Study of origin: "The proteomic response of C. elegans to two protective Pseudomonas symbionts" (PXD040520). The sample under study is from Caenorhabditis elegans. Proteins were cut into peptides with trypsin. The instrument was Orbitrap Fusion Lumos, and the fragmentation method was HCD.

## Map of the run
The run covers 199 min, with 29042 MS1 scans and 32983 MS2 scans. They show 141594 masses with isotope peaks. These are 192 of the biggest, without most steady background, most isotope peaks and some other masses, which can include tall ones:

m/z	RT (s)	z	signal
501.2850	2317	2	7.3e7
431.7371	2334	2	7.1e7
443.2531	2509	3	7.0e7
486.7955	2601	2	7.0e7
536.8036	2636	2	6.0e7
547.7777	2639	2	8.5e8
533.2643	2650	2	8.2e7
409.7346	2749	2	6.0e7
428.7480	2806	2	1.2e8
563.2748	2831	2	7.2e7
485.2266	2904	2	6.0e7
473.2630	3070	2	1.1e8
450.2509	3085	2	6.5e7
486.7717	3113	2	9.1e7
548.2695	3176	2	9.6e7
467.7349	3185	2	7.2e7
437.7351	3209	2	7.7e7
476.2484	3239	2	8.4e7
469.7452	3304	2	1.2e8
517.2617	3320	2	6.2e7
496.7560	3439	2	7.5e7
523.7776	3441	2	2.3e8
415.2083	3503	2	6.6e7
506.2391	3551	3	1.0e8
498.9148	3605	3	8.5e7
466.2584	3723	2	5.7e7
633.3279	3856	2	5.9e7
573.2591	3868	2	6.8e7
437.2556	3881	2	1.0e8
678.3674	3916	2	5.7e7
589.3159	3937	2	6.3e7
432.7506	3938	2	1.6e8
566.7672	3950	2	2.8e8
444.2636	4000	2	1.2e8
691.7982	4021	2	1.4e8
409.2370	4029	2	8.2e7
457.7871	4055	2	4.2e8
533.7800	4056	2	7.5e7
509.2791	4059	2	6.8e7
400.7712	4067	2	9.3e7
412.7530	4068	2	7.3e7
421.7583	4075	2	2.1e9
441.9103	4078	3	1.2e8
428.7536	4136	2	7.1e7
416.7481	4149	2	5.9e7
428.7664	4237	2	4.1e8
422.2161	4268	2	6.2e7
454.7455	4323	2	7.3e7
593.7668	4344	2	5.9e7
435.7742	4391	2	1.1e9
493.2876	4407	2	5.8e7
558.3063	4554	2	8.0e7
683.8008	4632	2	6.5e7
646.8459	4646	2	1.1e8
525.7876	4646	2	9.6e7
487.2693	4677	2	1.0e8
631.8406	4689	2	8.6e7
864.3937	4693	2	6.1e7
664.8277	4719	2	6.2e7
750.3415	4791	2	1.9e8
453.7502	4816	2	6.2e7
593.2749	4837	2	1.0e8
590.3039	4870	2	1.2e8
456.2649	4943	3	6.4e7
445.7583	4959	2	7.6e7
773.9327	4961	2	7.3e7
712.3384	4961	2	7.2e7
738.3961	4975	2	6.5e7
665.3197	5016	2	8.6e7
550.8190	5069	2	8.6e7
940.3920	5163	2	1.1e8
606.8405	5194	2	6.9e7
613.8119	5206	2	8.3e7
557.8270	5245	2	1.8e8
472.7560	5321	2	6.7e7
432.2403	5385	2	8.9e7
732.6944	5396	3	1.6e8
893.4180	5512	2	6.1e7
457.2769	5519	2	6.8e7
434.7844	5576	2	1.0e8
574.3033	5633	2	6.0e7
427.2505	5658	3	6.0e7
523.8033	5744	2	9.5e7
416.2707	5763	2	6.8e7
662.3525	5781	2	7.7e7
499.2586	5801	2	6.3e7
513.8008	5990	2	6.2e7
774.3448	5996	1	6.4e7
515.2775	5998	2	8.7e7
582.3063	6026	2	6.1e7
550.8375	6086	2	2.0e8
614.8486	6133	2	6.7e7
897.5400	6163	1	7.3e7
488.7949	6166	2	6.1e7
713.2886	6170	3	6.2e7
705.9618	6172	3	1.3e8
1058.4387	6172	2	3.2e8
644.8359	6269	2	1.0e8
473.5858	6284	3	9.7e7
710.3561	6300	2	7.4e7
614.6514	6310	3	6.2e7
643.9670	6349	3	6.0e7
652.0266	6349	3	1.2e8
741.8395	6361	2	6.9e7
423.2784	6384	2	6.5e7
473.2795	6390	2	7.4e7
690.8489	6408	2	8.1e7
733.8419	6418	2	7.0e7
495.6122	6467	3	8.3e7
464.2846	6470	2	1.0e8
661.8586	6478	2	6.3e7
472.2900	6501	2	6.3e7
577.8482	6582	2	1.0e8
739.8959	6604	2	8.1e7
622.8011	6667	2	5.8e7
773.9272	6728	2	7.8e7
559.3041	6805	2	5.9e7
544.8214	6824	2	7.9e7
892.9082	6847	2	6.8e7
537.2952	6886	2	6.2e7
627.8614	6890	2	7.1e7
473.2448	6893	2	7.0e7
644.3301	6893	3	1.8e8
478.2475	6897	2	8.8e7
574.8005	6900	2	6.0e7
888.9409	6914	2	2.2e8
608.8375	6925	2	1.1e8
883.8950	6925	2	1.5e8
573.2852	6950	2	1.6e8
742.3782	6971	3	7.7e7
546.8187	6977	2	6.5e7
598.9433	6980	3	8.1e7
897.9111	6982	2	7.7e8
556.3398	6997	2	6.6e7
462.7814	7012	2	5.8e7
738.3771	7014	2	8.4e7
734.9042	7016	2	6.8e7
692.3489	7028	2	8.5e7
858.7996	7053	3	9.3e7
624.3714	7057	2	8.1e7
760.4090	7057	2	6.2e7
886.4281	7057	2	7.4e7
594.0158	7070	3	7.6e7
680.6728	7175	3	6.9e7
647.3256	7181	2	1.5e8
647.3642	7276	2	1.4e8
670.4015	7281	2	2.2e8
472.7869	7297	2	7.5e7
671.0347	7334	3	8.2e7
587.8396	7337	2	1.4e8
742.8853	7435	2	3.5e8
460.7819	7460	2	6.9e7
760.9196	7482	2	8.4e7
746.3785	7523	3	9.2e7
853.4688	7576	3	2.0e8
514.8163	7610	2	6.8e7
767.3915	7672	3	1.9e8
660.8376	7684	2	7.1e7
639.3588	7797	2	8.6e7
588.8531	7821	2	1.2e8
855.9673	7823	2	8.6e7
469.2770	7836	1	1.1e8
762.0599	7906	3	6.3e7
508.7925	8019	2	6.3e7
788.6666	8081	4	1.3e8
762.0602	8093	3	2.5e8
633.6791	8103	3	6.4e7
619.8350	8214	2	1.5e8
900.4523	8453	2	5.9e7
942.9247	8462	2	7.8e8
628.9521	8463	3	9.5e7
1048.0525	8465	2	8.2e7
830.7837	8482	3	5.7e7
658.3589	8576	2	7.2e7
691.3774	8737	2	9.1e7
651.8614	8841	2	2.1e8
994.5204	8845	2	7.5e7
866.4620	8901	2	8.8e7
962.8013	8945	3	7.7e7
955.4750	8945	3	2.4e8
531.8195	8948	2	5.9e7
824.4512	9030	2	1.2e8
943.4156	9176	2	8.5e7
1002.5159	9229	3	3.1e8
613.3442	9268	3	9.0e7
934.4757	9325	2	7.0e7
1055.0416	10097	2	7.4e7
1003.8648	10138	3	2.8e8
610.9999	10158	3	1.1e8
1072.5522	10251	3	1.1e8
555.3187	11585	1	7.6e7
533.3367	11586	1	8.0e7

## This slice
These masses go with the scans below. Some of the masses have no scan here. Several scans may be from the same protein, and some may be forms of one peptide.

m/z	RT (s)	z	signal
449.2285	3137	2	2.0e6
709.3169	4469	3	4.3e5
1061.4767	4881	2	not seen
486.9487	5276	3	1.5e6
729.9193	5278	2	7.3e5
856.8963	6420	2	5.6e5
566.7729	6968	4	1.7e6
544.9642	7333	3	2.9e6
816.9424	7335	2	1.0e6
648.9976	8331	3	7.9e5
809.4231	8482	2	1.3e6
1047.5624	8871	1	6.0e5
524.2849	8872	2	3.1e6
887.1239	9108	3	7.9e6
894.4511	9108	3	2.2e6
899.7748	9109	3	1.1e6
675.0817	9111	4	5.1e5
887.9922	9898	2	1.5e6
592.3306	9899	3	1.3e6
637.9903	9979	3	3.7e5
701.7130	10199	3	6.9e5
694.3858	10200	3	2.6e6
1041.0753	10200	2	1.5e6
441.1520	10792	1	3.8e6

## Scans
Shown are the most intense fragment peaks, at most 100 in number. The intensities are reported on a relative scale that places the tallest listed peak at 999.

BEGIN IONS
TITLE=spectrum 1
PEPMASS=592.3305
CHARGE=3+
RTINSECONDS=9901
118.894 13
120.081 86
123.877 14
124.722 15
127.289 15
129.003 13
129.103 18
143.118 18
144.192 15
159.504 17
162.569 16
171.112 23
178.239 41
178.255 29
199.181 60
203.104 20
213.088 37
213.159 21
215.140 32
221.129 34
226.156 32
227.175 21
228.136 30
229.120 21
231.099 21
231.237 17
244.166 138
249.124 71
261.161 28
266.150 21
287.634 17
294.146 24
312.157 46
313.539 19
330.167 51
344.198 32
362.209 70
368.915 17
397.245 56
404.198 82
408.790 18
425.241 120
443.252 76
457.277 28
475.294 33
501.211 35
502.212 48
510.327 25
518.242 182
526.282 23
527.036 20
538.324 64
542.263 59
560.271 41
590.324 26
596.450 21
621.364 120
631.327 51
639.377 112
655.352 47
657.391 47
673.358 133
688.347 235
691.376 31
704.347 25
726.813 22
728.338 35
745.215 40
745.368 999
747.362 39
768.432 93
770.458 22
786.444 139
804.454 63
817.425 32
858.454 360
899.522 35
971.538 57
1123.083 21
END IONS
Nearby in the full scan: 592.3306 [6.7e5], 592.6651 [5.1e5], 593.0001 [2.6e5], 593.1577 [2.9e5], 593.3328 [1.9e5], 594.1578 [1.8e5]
Candidate sequences:
1. ETVLITFLLGGINC(cam)PK: 0.99
From: Staphylococcal nuclease domain-containing protein 1 (tsn-1, Q19328)
Matched peaks: 244.166 is y2+; 404.198 is y3+; 518.242 is y4+; 631.327 is y5+; 688.347 is y6+; 745.368 is y7+; 858.454 is y8+; 971.538 is y9+; 231.099 is b2+; 330.167 is b3+; 443.252 is b4+; 657.391 is b6+; 804.454 is b7+; 129.103 is y1-H2O+; 226.156 is y2-H2O+; 501.211 is y4-NH3+; 728.338 is y7-NH3+; 213.088 is b2-H2O+; 312.157 is b3-H2O+; 425.241 is b4-H2O+; 538.324 is b5-H2O+; 639.377 is b6-H2O+; 786.444 is b7-H2O+; 899.522 is b8-H2O+; 203.104 is a2+; 143.118 is int(LG-CO); 171.112 is int(LG); 199.181 is int(LI-CO); 213.159 is int(VL); 215.140 is int(IT); 221.129 is int(TF-CO); 227.175 is int(LI); 228.136 is int(IN); 249.124 is int(TF); 261.161 is int(FL); 344.198 is int(ITF-H2O); 362.209 is int(ITF); 475.294 is int(LITF); 120.081 is imm(F)

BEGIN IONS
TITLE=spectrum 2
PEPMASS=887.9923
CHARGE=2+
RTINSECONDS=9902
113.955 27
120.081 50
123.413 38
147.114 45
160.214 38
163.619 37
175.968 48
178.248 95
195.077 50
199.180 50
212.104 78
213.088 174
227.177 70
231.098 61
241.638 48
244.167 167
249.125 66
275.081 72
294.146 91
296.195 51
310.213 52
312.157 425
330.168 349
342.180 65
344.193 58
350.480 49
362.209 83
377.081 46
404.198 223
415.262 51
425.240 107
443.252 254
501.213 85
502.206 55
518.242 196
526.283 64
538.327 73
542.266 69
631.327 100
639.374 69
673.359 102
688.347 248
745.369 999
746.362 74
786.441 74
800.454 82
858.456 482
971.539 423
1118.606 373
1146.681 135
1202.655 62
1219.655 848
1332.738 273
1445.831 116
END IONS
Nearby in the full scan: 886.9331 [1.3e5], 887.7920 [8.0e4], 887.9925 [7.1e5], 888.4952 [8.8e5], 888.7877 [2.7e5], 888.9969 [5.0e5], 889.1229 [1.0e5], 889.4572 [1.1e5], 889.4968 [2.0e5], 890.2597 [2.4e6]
Same neutral mass as scan 1, at another charge and at about the same time. Shared peaks include scan 1's y2+, y3+, y4+, y5+, y6+, y7+, y8+ and y9+.
Candidate sequences:
1. ETVLITFLLGGINC(cam)PK: 0.99
From: Staphylococcal nuclease domain-containing protein 1 (tsn-1, Q19328)
Matched peaks: 147.114 is y1+; 244.167 is y2+; 404.198 is y3+; 518.242 is y4+; 631.327 is y5+; 688.347 is y6+; 745.369 is y7+; 858.456 is y8+; 971.539 is y9+; 1118.606 is y10+; 1219.655 is y11+; 1332.738 is y12+; 1445.831 is y13+; 231.098 is b2+; 330.168 is b3+; 443.252 is b4+; 501.213 is y4-NH3+; 213.088 is b2-H2O+; 312.157 is b3-H2O+; 425.240 is b4-H2O+; 538.327 is b5-H2O+; 639.374 is b6-H2O+; 786.441 is b7-H2O+; 199.180 is int(LI-CO); 227.177 is int(LI); 249.125 is int(TF); 275.081 is int(NC(cam)); 342.180 is int(GGIN); 362.209 is int(ITF); 120.081 is imm(F)

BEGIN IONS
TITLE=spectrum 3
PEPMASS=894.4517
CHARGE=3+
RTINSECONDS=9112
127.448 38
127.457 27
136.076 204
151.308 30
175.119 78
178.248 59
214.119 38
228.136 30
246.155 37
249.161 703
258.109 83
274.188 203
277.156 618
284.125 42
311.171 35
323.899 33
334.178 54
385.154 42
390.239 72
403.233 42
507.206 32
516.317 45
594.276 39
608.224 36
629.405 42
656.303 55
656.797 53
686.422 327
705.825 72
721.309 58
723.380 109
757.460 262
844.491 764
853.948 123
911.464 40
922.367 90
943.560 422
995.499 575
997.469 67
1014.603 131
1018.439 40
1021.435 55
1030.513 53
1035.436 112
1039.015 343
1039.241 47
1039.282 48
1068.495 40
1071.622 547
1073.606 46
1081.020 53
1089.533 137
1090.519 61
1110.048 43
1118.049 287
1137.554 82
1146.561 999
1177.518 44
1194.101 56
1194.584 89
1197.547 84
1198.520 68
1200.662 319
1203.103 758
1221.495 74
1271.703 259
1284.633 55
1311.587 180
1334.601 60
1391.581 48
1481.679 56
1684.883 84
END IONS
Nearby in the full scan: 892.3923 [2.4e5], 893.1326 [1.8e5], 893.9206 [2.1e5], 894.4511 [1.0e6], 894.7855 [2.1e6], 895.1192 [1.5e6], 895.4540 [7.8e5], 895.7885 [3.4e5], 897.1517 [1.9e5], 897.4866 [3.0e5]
Candidate sequences:
1. IYLGGTSPADAENVAEGAVSAGLLEVR plus a sodium ion in place of a proton (+21.982 Da), site not determined: 0.90
From: Staphylococcal nuclease domain-containing protein 1 (tsn-1, Q19328)
Matched peaks: 175.119 is y1+; 274.188 is y2+; 403.233 is y3+; 516.317 is y4+; 629.405 is y5+; 686.422 is y6+; 757.460 is y7+; 844.491 is y8+; 943.560 is y9+; 1014.603 is y10+; 1071.622 is y11+; 1200.662 is y12+; 1271.703 is y13+; 1684.883 is y17+; 911.464 is y18++; 995.499 is y20++; 1039.015 is y21++; 1089.533 is y22++; 1118.049 is y23++; 1146.561 is y24++; 1203.103 is y25++; 1284.633 is y26++; 277.156 is b2+; 390.239 is b3+; 997.469 is b10+; 1068.495 is b11+; 1197.547 is b12+; 1311.587 is b13+; 1481.679 is b15+; 1030.513 is y21-NH3++; 1081.020 is y22-NH3++; 1137.554 is y24-H2O++; 1194.101 is y25-H2O++; 1194.584 is y25-NH3++; 249.161 is a2+; 214.119 is int(NV); 228.136 is int(LGG); 258.109 is int(AEG); 334.178 is int(YLG); 136.076 is imm(Y)

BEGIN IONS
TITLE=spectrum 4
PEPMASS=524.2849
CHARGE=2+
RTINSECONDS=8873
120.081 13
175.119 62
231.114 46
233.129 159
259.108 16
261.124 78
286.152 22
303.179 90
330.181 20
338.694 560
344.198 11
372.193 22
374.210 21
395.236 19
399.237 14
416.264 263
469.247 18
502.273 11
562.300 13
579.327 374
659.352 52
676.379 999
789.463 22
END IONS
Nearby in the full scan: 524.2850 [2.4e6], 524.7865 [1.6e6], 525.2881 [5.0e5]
Candidate sequences:
1. (pyro)-QFLPYLQR: 0.99
From: Staphylococcal nuclease domain-containing protein 1 (tsn-1, Q19328)
Matched peaks: 175.119 is y1+; 303.179 is y2+; 416.264 is y3+; 579.327 is y4+; 676.379 is y5+; 338.694 is y5++; 789.463 is y6+; 395.236 is y6++; 259.108 is b2+; 372.193 is b3+; 469.247 is b4+; 286.152 is y2-NH3+; 399.237 is y3-NH3+; 562.300 is y4-NH3+; 659.352 is y5-NH3+; 330.181 is y5-NH3++; 231.114 is a2+; 344.198 is a3+; 233.129 is int(PY-CO); 261.124 is int(PY); 374.210 is int(LPY); 120.081 is imm(F)

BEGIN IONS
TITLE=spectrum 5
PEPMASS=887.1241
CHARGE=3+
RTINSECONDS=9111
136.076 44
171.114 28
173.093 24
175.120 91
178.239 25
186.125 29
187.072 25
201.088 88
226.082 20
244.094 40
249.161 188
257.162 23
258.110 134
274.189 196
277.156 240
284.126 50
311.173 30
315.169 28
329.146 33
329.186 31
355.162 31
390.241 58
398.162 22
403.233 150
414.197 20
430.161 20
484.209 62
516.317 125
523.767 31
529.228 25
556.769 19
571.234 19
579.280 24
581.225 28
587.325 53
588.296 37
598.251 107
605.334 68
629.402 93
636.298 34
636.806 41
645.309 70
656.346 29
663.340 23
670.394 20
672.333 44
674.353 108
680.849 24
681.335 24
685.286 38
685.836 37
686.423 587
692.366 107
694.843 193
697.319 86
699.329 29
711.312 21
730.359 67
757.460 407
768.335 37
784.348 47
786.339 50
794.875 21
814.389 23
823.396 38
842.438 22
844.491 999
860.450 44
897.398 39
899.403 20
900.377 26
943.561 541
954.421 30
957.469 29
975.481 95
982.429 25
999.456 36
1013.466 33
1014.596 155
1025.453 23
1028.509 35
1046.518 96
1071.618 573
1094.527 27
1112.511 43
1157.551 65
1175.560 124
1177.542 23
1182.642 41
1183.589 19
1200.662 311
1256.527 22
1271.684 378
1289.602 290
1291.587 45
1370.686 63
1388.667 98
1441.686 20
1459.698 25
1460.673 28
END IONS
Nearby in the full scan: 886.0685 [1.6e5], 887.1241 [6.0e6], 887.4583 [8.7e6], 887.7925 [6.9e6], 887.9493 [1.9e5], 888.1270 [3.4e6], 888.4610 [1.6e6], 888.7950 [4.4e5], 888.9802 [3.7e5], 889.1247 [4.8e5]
Compared with scan 3, the neutral mass is about 21.98 Da lighter. Recurring here: scan 3's y6+, y7+, y8+, y9+, y10+, y11+, y12+ and y13+. Shifted by that mass: that scan's b10+ to 975.481, b11+ to 1046.518, b12+ to 1175.560, b13+ to 1289.602, b15+ to 1459.698.
Candidate sequences:
1. IYLGGTSPADAENVAEGAVSAGLLEVR: 0.99
From: Staphylococcal nuclease domain-containing protein 1 (tsn-1, Q19328)
Matched peaks: 175.120 is y1+; 274.189 is y2+; 403.233 is y3+; 516.317 is y4+; 629.402 is y5+; 686.423 is y6+; 757.460 is y7+; 844.491 is y8+; 943.561 is y9+; 1014.596 is y10+; 1071.618 is y11+; 1200.662 is y12+; 1271.684 is y13+; 277.156 is b2+; 390.241 is b3+; 605.334 is b6+; 692.366 is b7+; 860.450 is b9+; 975.481 is b10+; 1046.518 is b11+; 1175.560 is b12+; 1289.602 is b13+; 1388.667 is b14+; 1459.698 is b15+; 257.162 is y2-NH3+; 1182.642 is y12-H2O+; 1183.589 is y25-NH3++; 587.325 is b6-H2O+; 674.353 is b7-H2O+; 842.438 is b9-H2O+; 957.469 is b10-H2O+; 1028.509 is b11-H2O+; 1157.551 is b12-H2O+; 1441.686 is b15-H2O+; 249.161 is a2+; 171.114 is int(LG); 173.093 is int(AE-CO); 187.072 is int(AD); 201.088 is int(AE); 226.082 is int(EN-H2O); 244.094 is int(EN); 258.110 is int(ADA); 284.126 is int(PAD); 315.169 is int(GAVS); 329.146 is int(AEGA); 329.186 is int(LGGT); 355.162 is int(PADA); 414.197 is int(AENV); 430.161 is int(DAEN); 484.209 is int(PADAE); 598.251 is int(PADAEN); 136.076 is imm(Y)

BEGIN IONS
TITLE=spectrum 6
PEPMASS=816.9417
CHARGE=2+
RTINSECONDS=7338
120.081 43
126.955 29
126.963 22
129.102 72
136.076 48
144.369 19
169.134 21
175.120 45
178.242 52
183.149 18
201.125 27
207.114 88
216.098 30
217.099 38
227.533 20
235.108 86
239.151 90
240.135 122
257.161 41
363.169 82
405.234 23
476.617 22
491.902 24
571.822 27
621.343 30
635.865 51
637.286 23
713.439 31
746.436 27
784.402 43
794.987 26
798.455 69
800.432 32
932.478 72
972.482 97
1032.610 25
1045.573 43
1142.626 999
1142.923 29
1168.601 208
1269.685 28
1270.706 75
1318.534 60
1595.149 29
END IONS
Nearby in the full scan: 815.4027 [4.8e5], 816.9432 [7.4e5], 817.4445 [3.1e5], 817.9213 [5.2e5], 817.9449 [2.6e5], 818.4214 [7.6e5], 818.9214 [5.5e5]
Candidate sequences:
1. YAQKPIDAVIEMVR: 0.99
From: Staphylococcal nuclease domain-containing protein 1 (tsn-1, Q19328)
Matched peaks: 175.120 is y1+; 405.234 is y3+; 746.436 is y6+; 932.478 is y8+; 1045.573 is y9+; 1142.626 is y10+; 571.822 is y10++; 1270.706 is y11+; 635.865 is y11++; 235.108 is b2+; 363.169 is b3+; 257.161 is y2-NH3+; 800.432 is y7-NH3+; 217.099 is b2-H2O+; 207.114 is a2+; 136.076 is imm(Y)

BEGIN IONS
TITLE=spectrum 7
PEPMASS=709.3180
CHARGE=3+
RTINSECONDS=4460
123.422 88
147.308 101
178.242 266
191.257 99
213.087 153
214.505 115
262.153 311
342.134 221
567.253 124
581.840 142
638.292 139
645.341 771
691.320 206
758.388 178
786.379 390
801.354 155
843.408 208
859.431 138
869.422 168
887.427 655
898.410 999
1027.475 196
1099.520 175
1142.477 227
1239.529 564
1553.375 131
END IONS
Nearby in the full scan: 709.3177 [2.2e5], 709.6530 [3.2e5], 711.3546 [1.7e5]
Candidate sequences:
1. RPTDSASATPDEPYAW(kyn)DSR: 0.85
From: Staphylococcal nuclease domain-containing protein 1 (tsn-1, Q19328)
Matched peaks: 262.153 is y2+; 567.253 is y4+; 638.292 is y5+; 801.354 is y6+; 898.410 is y7+; 1142.477 is y9+; 1239.529 is y10+; 786.379 is b8+; 887.427 is b9+; 1099.520 is b11+; 869.422 is b9-H2O+; 758.388 is a8+; 859.431 is a9+; 213.087 is int(PD); 342.134 is int(PDE)

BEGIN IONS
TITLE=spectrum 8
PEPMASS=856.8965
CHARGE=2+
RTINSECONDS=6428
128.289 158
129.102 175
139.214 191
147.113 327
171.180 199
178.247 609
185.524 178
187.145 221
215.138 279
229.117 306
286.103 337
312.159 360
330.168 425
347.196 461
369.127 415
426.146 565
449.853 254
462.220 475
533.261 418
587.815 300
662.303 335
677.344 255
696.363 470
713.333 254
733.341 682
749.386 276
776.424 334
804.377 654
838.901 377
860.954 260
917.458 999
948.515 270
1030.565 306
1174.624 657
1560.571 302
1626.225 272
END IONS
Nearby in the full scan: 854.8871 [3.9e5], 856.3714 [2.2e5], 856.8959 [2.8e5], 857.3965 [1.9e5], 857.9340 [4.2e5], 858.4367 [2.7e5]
Candidate sequences:
1. SSEYDTLLAAEAN(deam)AEK: 0.99
From: Staphylococcal nuclease domain-containing protein 1 (tsn-1, Q19328)
Matched peaks: 147.113 is y1+; 347.196 is y3+; 462.220 is y4+; 533.261 is y5+; 662.303 is y6+; 733.341 is y7+; 804.377 is y8+; 917.458 is y9+; 129.102 is y1-H2O+; 330.168 is y3-NH3+; 286.103 is b3-H2O+

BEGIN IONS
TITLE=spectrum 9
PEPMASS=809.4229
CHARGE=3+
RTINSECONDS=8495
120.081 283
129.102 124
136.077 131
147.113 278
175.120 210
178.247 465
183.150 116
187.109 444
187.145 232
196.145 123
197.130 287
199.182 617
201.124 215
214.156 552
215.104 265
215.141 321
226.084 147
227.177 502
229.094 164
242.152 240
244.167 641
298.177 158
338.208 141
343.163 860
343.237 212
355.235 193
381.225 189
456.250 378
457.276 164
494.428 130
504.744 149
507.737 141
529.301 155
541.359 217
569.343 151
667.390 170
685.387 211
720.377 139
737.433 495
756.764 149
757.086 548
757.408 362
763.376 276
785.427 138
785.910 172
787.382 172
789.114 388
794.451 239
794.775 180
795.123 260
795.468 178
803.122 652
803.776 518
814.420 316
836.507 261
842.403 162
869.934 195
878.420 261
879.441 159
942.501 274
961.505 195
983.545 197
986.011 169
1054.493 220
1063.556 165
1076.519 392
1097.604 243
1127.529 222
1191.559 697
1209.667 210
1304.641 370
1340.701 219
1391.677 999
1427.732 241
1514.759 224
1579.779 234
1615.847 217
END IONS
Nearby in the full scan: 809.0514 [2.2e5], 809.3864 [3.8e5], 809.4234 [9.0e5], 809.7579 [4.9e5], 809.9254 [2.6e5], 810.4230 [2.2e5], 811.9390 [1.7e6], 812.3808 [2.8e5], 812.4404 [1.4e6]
Candidate sequences:
1. DVQIILESTSN(deam)QNFVGSIVHPK: 0.80
2. DVQIILESTSNQN(deam)FVGSIVHPK: 0.10
3. DVQIILESTSNQ(deam)NFVGSIVHPK: 0.05
The fragments leave the site open.
From: Staphylococcal nuclease domain-containing protein 1 (tsn-1, Q19328)
Matched peaks for the first candidate: 147.113 is y1+; 244.167 is y2+; 381.225 is y3+; 737.433 is y7+; 836.507 is y8+; 1097.604 is y10+; 1340.701 is y12+; 1427.732 is y13+; 986.011 is y18++; 215.104 is b2+; 343.163 is b3+; 456.250 is b4+; 129.102 is y1-H2O+; 187.109 is a2+; 355.235 is int(QII); 120.081 is imm(F)

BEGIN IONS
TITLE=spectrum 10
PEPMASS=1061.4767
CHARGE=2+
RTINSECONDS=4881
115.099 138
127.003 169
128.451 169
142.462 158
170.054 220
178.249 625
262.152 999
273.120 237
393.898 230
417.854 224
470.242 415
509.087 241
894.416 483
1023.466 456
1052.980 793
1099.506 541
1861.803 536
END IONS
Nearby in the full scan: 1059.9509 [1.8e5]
Compared with scan 7, this peptide measures about 3.99 Da lighter. Recurring here: scan 7's b11+ and y2+. Shifted by that mass: scan 7's y7+ to 894.416.
Candidate sequences:
1. RPTDSASATPDEPYAWDSR: 0.60
From: Staphylococcal nuclease domain-containing protein 1 (tsn-1, Q19328), if the peptide is right
Matched peaks: 262.152 is y2+; 894.416 is y7+; 1023.466 is y8+; 470.242 is b4+; 1099.506 is b11+

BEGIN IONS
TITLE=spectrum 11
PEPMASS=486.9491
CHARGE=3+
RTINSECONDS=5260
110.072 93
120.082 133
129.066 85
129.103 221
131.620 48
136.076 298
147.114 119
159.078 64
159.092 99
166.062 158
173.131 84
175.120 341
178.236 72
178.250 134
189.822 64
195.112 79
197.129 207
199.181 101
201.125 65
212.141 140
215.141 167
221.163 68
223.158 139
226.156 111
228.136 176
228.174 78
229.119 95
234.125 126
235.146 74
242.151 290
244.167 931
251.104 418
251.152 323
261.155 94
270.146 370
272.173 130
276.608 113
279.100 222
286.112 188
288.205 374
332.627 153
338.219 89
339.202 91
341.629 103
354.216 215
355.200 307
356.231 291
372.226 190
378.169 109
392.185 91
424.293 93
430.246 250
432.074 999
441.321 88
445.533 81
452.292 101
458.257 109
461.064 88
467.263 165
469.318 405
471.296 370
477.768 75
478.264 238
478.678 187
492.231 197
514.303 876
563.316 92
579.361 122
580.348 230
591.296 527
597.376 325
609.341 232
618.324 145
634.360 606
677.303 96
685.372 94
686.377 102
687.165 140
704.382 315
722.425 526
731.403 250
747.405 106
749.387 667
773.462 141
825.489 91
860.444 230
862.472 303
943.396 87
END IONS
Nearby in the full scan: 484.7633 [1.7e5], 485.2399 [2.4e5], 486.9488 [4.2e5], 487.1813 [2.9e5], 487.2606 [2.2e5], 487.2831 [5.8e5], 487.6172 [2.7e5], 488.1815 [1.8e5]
Candidate sequences:
1. KVQIQIDYVQPK: 0.99
From: Staphylococcal nuclease domain-containing protein 1 (tsn-1, Q19328)
Matched peaks: 147.114 is y1+; 244.167 is y2+; 372.226 is y3+; 471.296 is y4+; 634.360 is y5+; 749.387 is y6+; 862.472 is y7+; 228.174 is b2+; 356.231 is b3+; 469.318 is b4+; 597.376 is b5+; 825.489 is b7+; 129.103 is y1-H2O+; 354.216 is y3-H2O+; 355.200 is y3-NH3+; 338.219 is b3-H2O+; 339.202 is b3-NH3+; 452.292 is b4-NH3+; 226.156 is b4-H2O++; 579.361 is b5-H2O+; 580.348 is b5-NH3+; 441.321 is a4+; 378.169 is int(DYV); 392.185 is int(IDY); 136.076 is imm(Y)

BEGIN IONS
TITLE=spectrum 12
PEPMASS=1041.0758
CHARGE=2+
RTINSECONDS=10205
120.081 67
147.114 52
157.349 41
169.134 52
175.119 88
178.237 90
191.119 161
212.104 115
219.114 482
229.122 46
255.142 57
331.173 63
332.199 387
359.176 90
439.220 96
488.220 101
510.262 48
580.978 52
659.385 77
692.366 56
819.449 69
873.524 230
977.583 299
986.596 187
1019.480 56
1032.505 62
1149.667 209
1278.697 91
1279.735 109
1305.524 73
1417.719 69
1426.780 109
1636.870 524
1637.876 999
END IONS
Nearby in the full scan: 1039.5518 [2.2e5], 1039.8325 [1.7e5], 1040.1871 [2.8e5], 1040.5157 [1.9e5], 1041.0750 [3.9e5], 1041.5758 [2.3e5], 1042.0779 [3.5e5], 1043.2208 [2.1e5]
Candidate sequences:
1. AFLLPNFEYITLQLSGVR: 0.99
From: Staphylococcal nuclease domain-containing protein 1 (tsn-1, Q19328)
Matched peaks: 175.119 is y1+; 659.385 is y6+; 873.524 is y8+; 986.596 is y9+; 1149.667 is y10+; 1278.697 is y11+; 1636.870 is y14+; 219.114 is b2+; 332.199 is b3+; 191.119 is a2+; 212.104 is int(PN); 120.081 is imm(F); 1637.876 is y14+ M+1

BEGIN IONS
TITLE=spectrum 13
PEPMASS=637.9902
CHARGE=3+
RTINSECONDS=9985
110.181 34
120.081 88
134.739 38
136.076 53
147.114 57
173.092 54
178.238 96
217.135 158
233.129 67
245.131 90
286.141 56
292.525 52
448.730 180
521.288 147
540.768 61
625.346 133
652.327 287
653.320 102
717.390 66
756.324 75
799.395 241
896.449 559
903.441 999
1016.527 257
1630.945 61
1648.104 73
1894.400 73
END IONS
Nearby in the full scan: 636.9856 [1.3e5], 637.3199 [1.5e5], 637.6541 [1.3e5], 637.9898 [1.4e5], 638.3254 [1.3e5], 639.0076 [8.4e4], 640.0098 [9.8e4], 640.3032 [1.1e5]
Candidate sequences:
1. (pyro)-QFRPLYDIPFMFQAR: 0.90
From: Staphylococcal nuclease domain-containing protein 1 (tsn-1, Q19328)
Matched peaks: 521.288 is y4+; 652.327 is y5+; 799.395 is y6+; 896.449 is y7+; 448.730 is y7++; 625.346 is b5+; 903.441 is b7+; 1016.527 is b8+; 217.135 is int(PF-CO); 245.131 is int(PF); 120.081 is imm(F); 136.076 is imm(Y)

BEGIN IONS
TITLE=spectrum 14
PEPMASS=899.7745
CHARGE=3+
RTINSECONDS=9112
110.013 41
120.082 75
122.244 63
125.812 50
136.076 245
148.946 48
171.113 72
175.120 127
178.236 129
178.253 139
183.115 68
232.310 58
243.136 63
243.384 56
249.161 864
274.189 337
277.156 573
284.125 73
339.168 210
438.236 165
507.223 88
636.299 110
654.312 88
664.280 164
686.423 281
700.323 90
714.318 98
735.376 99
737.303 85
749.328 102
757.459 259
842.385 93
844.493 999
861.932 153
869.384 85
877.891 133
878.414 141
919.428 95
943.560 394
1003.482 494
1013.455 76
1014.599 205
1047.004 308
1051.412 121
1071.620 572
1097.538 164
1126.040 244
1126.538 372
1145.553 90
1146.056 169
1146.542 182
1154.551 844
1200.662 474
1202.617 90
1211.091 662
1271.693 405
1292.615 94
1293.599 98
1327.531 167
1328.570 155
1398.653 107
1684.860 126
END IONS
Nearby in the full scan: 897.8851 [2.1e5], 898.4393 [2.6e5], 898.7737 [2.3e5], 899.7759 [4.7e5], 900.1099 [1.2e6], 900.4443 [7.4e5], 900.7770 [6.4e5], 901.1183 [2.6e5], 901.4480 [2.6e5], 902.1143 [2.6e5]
Relative to scan 5, the neutral mass is about 37.95 Da heavier. The peaks in common include that scan's y6+, y7+, y8+, y9+, y10+, y11+, y12+ and y13+.
Candidate sequences:
1. IYLGGTSPADAENVAEGAVSAGLLEVR with a potassium ion in place of a proton (+37.956 Da); the site is not settled: 0.90
From: Staphylococcal nuclease domain-containing protein 1 (tsn-1, Q19328)
Matched peaks: 175.120 is y1+; 274.189 is y2+; 686.423 is y6+; 757.459 is y7+; 844.493 is y8+; 943.560 is y9+; 1014.599 is y10+; 1071.620 is y11+; 1200.662 is y12+; 1271.693 is y13+; 1003.482 is y20++; 1047.004 is y21++; 1097.538 is y22++; 1126.040 is y23++; 1154.551 is y24++; 1211.091 is y25++; 1292.615 is y26++; 277.156 is b2+; 1145.553 is y24-H2O++; 249.161 is a2+; 171.113 is int(LG); 243.136 is int(LE); 136.076 is imm(Y); 1126.538 is y23++ M+1; 1146.056 is y24-H2O++ M+1

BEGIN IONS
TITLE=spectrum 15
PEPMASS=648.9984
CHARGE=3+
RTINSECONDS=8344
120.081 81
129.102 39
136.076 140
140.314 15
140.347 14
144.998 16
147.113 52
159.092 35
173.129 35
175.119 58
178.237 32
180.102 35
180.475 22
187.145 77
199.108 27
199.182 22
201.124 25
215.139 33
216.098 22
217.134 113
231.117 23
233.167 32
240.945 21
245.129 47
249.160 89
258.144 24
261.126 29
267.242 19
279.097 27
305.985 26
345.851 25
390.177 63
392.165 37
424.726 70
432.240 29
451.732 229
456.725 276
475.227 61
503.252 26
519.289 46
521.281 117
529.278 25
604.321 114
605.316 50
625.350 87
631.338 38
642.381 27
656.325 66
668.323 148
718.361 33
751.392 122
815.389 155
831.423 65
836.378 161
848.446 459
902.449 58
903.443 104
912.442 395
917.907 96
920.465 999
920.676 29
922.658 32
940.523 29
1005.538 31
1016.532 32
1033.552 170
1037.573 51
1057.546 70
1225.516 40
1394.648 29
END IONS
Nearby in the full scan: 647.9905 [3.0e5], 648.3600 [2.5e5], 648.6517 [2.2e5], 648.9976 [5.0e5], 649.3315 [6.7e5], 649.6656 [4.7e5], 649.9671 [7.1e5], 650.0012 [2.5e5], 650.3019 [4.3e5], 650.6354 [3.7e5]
Candidate sequences:
1. QFRPLYDIPFM(ox)FQAR: 0.99
From: Staphylococcal nuclease domain-containing protein 1 (tsn-1, Q19328)
Matched peaks: 175.119 is y1+; 521.281 is y4+; 668.323 is y5+; 815.389 is y6+; 912.442 is y7+; 456.725 is y7++; 432.240 is b3+; 642.381 is b5+; 920.465 is b7+; 1033.552 is b8+; 604.321 is y5-CH4SO+; 751.392 is y6-CH4SO+; 848.446 is y7-CH4SO+; 424.726 is y7-CH4SO++; 625.350 is b5-NH3+; 902.449 is b7-H2O+; 903.443 is b7-NH3+; 451.732 is b7-H2O++; 1016.532 is b8-NH3+; 217.134 is int(PF-CO); 245.129 is int(PF); 279.097 is int(YD); 392.165 is int(PFM(ox)); 120.081 is imm(F); 136.076 is imm(Y)

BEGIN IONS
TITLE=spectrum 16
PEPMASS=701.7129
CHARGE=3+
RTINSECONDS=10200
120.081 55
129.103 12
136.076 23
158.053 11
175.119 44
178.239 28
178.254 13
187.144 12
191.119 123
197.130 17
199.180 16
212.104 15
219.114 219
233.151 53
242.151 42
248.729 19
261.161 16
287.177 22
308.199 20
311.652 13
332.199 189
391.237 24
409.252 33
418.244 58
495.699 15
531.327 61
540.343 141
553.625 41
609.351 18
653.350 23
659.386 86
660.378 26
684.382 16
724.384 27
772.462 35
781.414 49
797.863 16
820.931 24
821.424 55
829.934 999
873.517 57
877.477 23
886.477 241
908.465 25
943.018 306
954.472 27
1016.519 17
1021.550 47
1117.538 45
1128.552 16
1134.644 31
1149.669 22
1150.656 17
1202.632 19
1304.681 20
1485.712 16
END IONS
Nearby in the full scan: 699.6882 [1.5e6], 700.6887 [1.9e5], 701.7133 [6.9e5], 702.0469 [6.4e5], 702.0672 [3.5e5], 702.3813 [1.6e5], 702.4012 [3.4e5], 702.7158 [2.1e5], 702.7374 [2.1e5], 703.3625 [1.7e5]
Relative to scan 12, this peptide measures about 21.98 Da heavier. Recurring here: that scan's b2+, b3+, y1+, y6+, y8+ and y10+.
Candidate sequences:
1. AFLLPNFEYITLQLSGVR and a sodium ion in place of a proton (+21.982 Da), position not fixed by the fragments: 0.90
From: Staphylococcal nuclease domain-containing protein 1 (tsn-1, Q19328)
Matched peaks: 175.119 is y1+; 418.244 is y4+; 531.327 is y5+; 659.386 is y6+; 873.517 is y8+; 1149.669 is y10+; 724.384 is y12++; 781.414 is y13++; 829.934 is y14++; 886.477 is y15++; 943.018 is y16++; 219.114 is b2+; 332.199 is b3+; 954.472 is b8+; 1117.538 is b9+; 820.931 is y14-H2O++; 821.424 is y14-NH3++; 877.477 is y15-H2O++; 191.119 is a2+; 212.104 is int(PN); 242.151 is int(LQ); 261.161 is int(FL); 120.081 is imm(F); 136.076 is imm(Y)

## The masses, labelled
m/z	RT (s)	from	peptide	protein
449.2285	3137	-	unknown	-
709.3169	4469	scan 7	RPTDSASATPDEPYAW(kyn)DSR	tsn-1
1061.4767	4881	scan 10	RPTDSASATPDEPYAWDSR (uncertain)	tsn-1, if the peptide is right
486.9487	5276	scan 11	KVQIQIDYVQPK	tsn-1
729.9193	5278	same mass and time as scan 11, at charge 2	KVQIQIDYVQPK	tsn-1
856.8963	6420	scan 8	SSEYDTLLAAEAN(deam)AEK	tsn-1
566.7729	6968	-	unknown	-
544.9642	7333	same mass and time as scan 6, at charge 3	YAQKPIDAVIEMVR	tsn-1
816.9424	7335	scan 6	YAQKPIDAVIEMVR	tsn-1
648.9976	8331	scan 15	QFRPLYDIPFM(ox)FQAR	tsn-1
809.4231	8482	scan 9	DVQIILESTSN(deam)QNFVGSIVHPK (site uncertain)	tsn-1
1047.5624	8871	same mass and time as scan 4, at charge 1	(pyro)-QFLPYLQR	tsn-1
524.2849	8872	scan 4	(pyro)-QFLPYLQR	tsn-1
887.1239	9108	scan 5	IYLGGTSPADAENVAEGAVSAGLLEVR	tsn-1
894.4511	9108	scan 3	IYLGGTSPADAENVAEGAVSAGLLEVR + a sodium ion in place of a proton (+21.982 Da) (site open)	tsn-1
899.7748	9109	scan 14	IYLGGTSPADAENVAEGAVSAGLLEVR + a potassium ion in place of a proton (+37.956 Da) (site open)	tsn-1
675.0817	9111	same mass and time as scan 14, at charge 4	IYLGGTSPADAENVAEGAVSAGLLEVR plus a potassium ion in place of a proton (+37.956 Da), site not determined	tsn-1
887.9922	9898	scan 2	ETVLITFLLGGINC(cam)PK	tsn-1
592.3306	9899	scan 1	ETVLITFLLGGINC(cam)PK	tsn-1
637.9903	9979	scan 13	(pyro)-QFRPLYDIPFMFQAR	tsn-1
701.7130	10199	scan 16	AFLLPNFEYITLQLSGVR and a sodium ion in place of a proton (+21.982 Da), position not fixed by the fragments	tsn-1
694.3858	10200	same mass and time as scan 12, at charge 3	AFLLPNFEYITLQLSGVR	tsn-1
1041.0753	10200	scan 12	AFLLPNFEYITLQLSGVR	tsn-1
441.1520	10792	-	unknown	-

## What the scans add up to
- Scans 1, 2, 3, 4, 5, 6, 7, 8, 9, 11, 12, 13, 14, 15 and 16: 10 peptides of Staphylococcal nuclease domain-containing protein 1 (tsn-1, Q19328). These scans cover residues 66-84, 113-139, 190-203, 210-227, 260-281, 391-405, 416-427, 469-484, 515-522 and 546-561 of its 914 residues. Scan 10 may belong here too.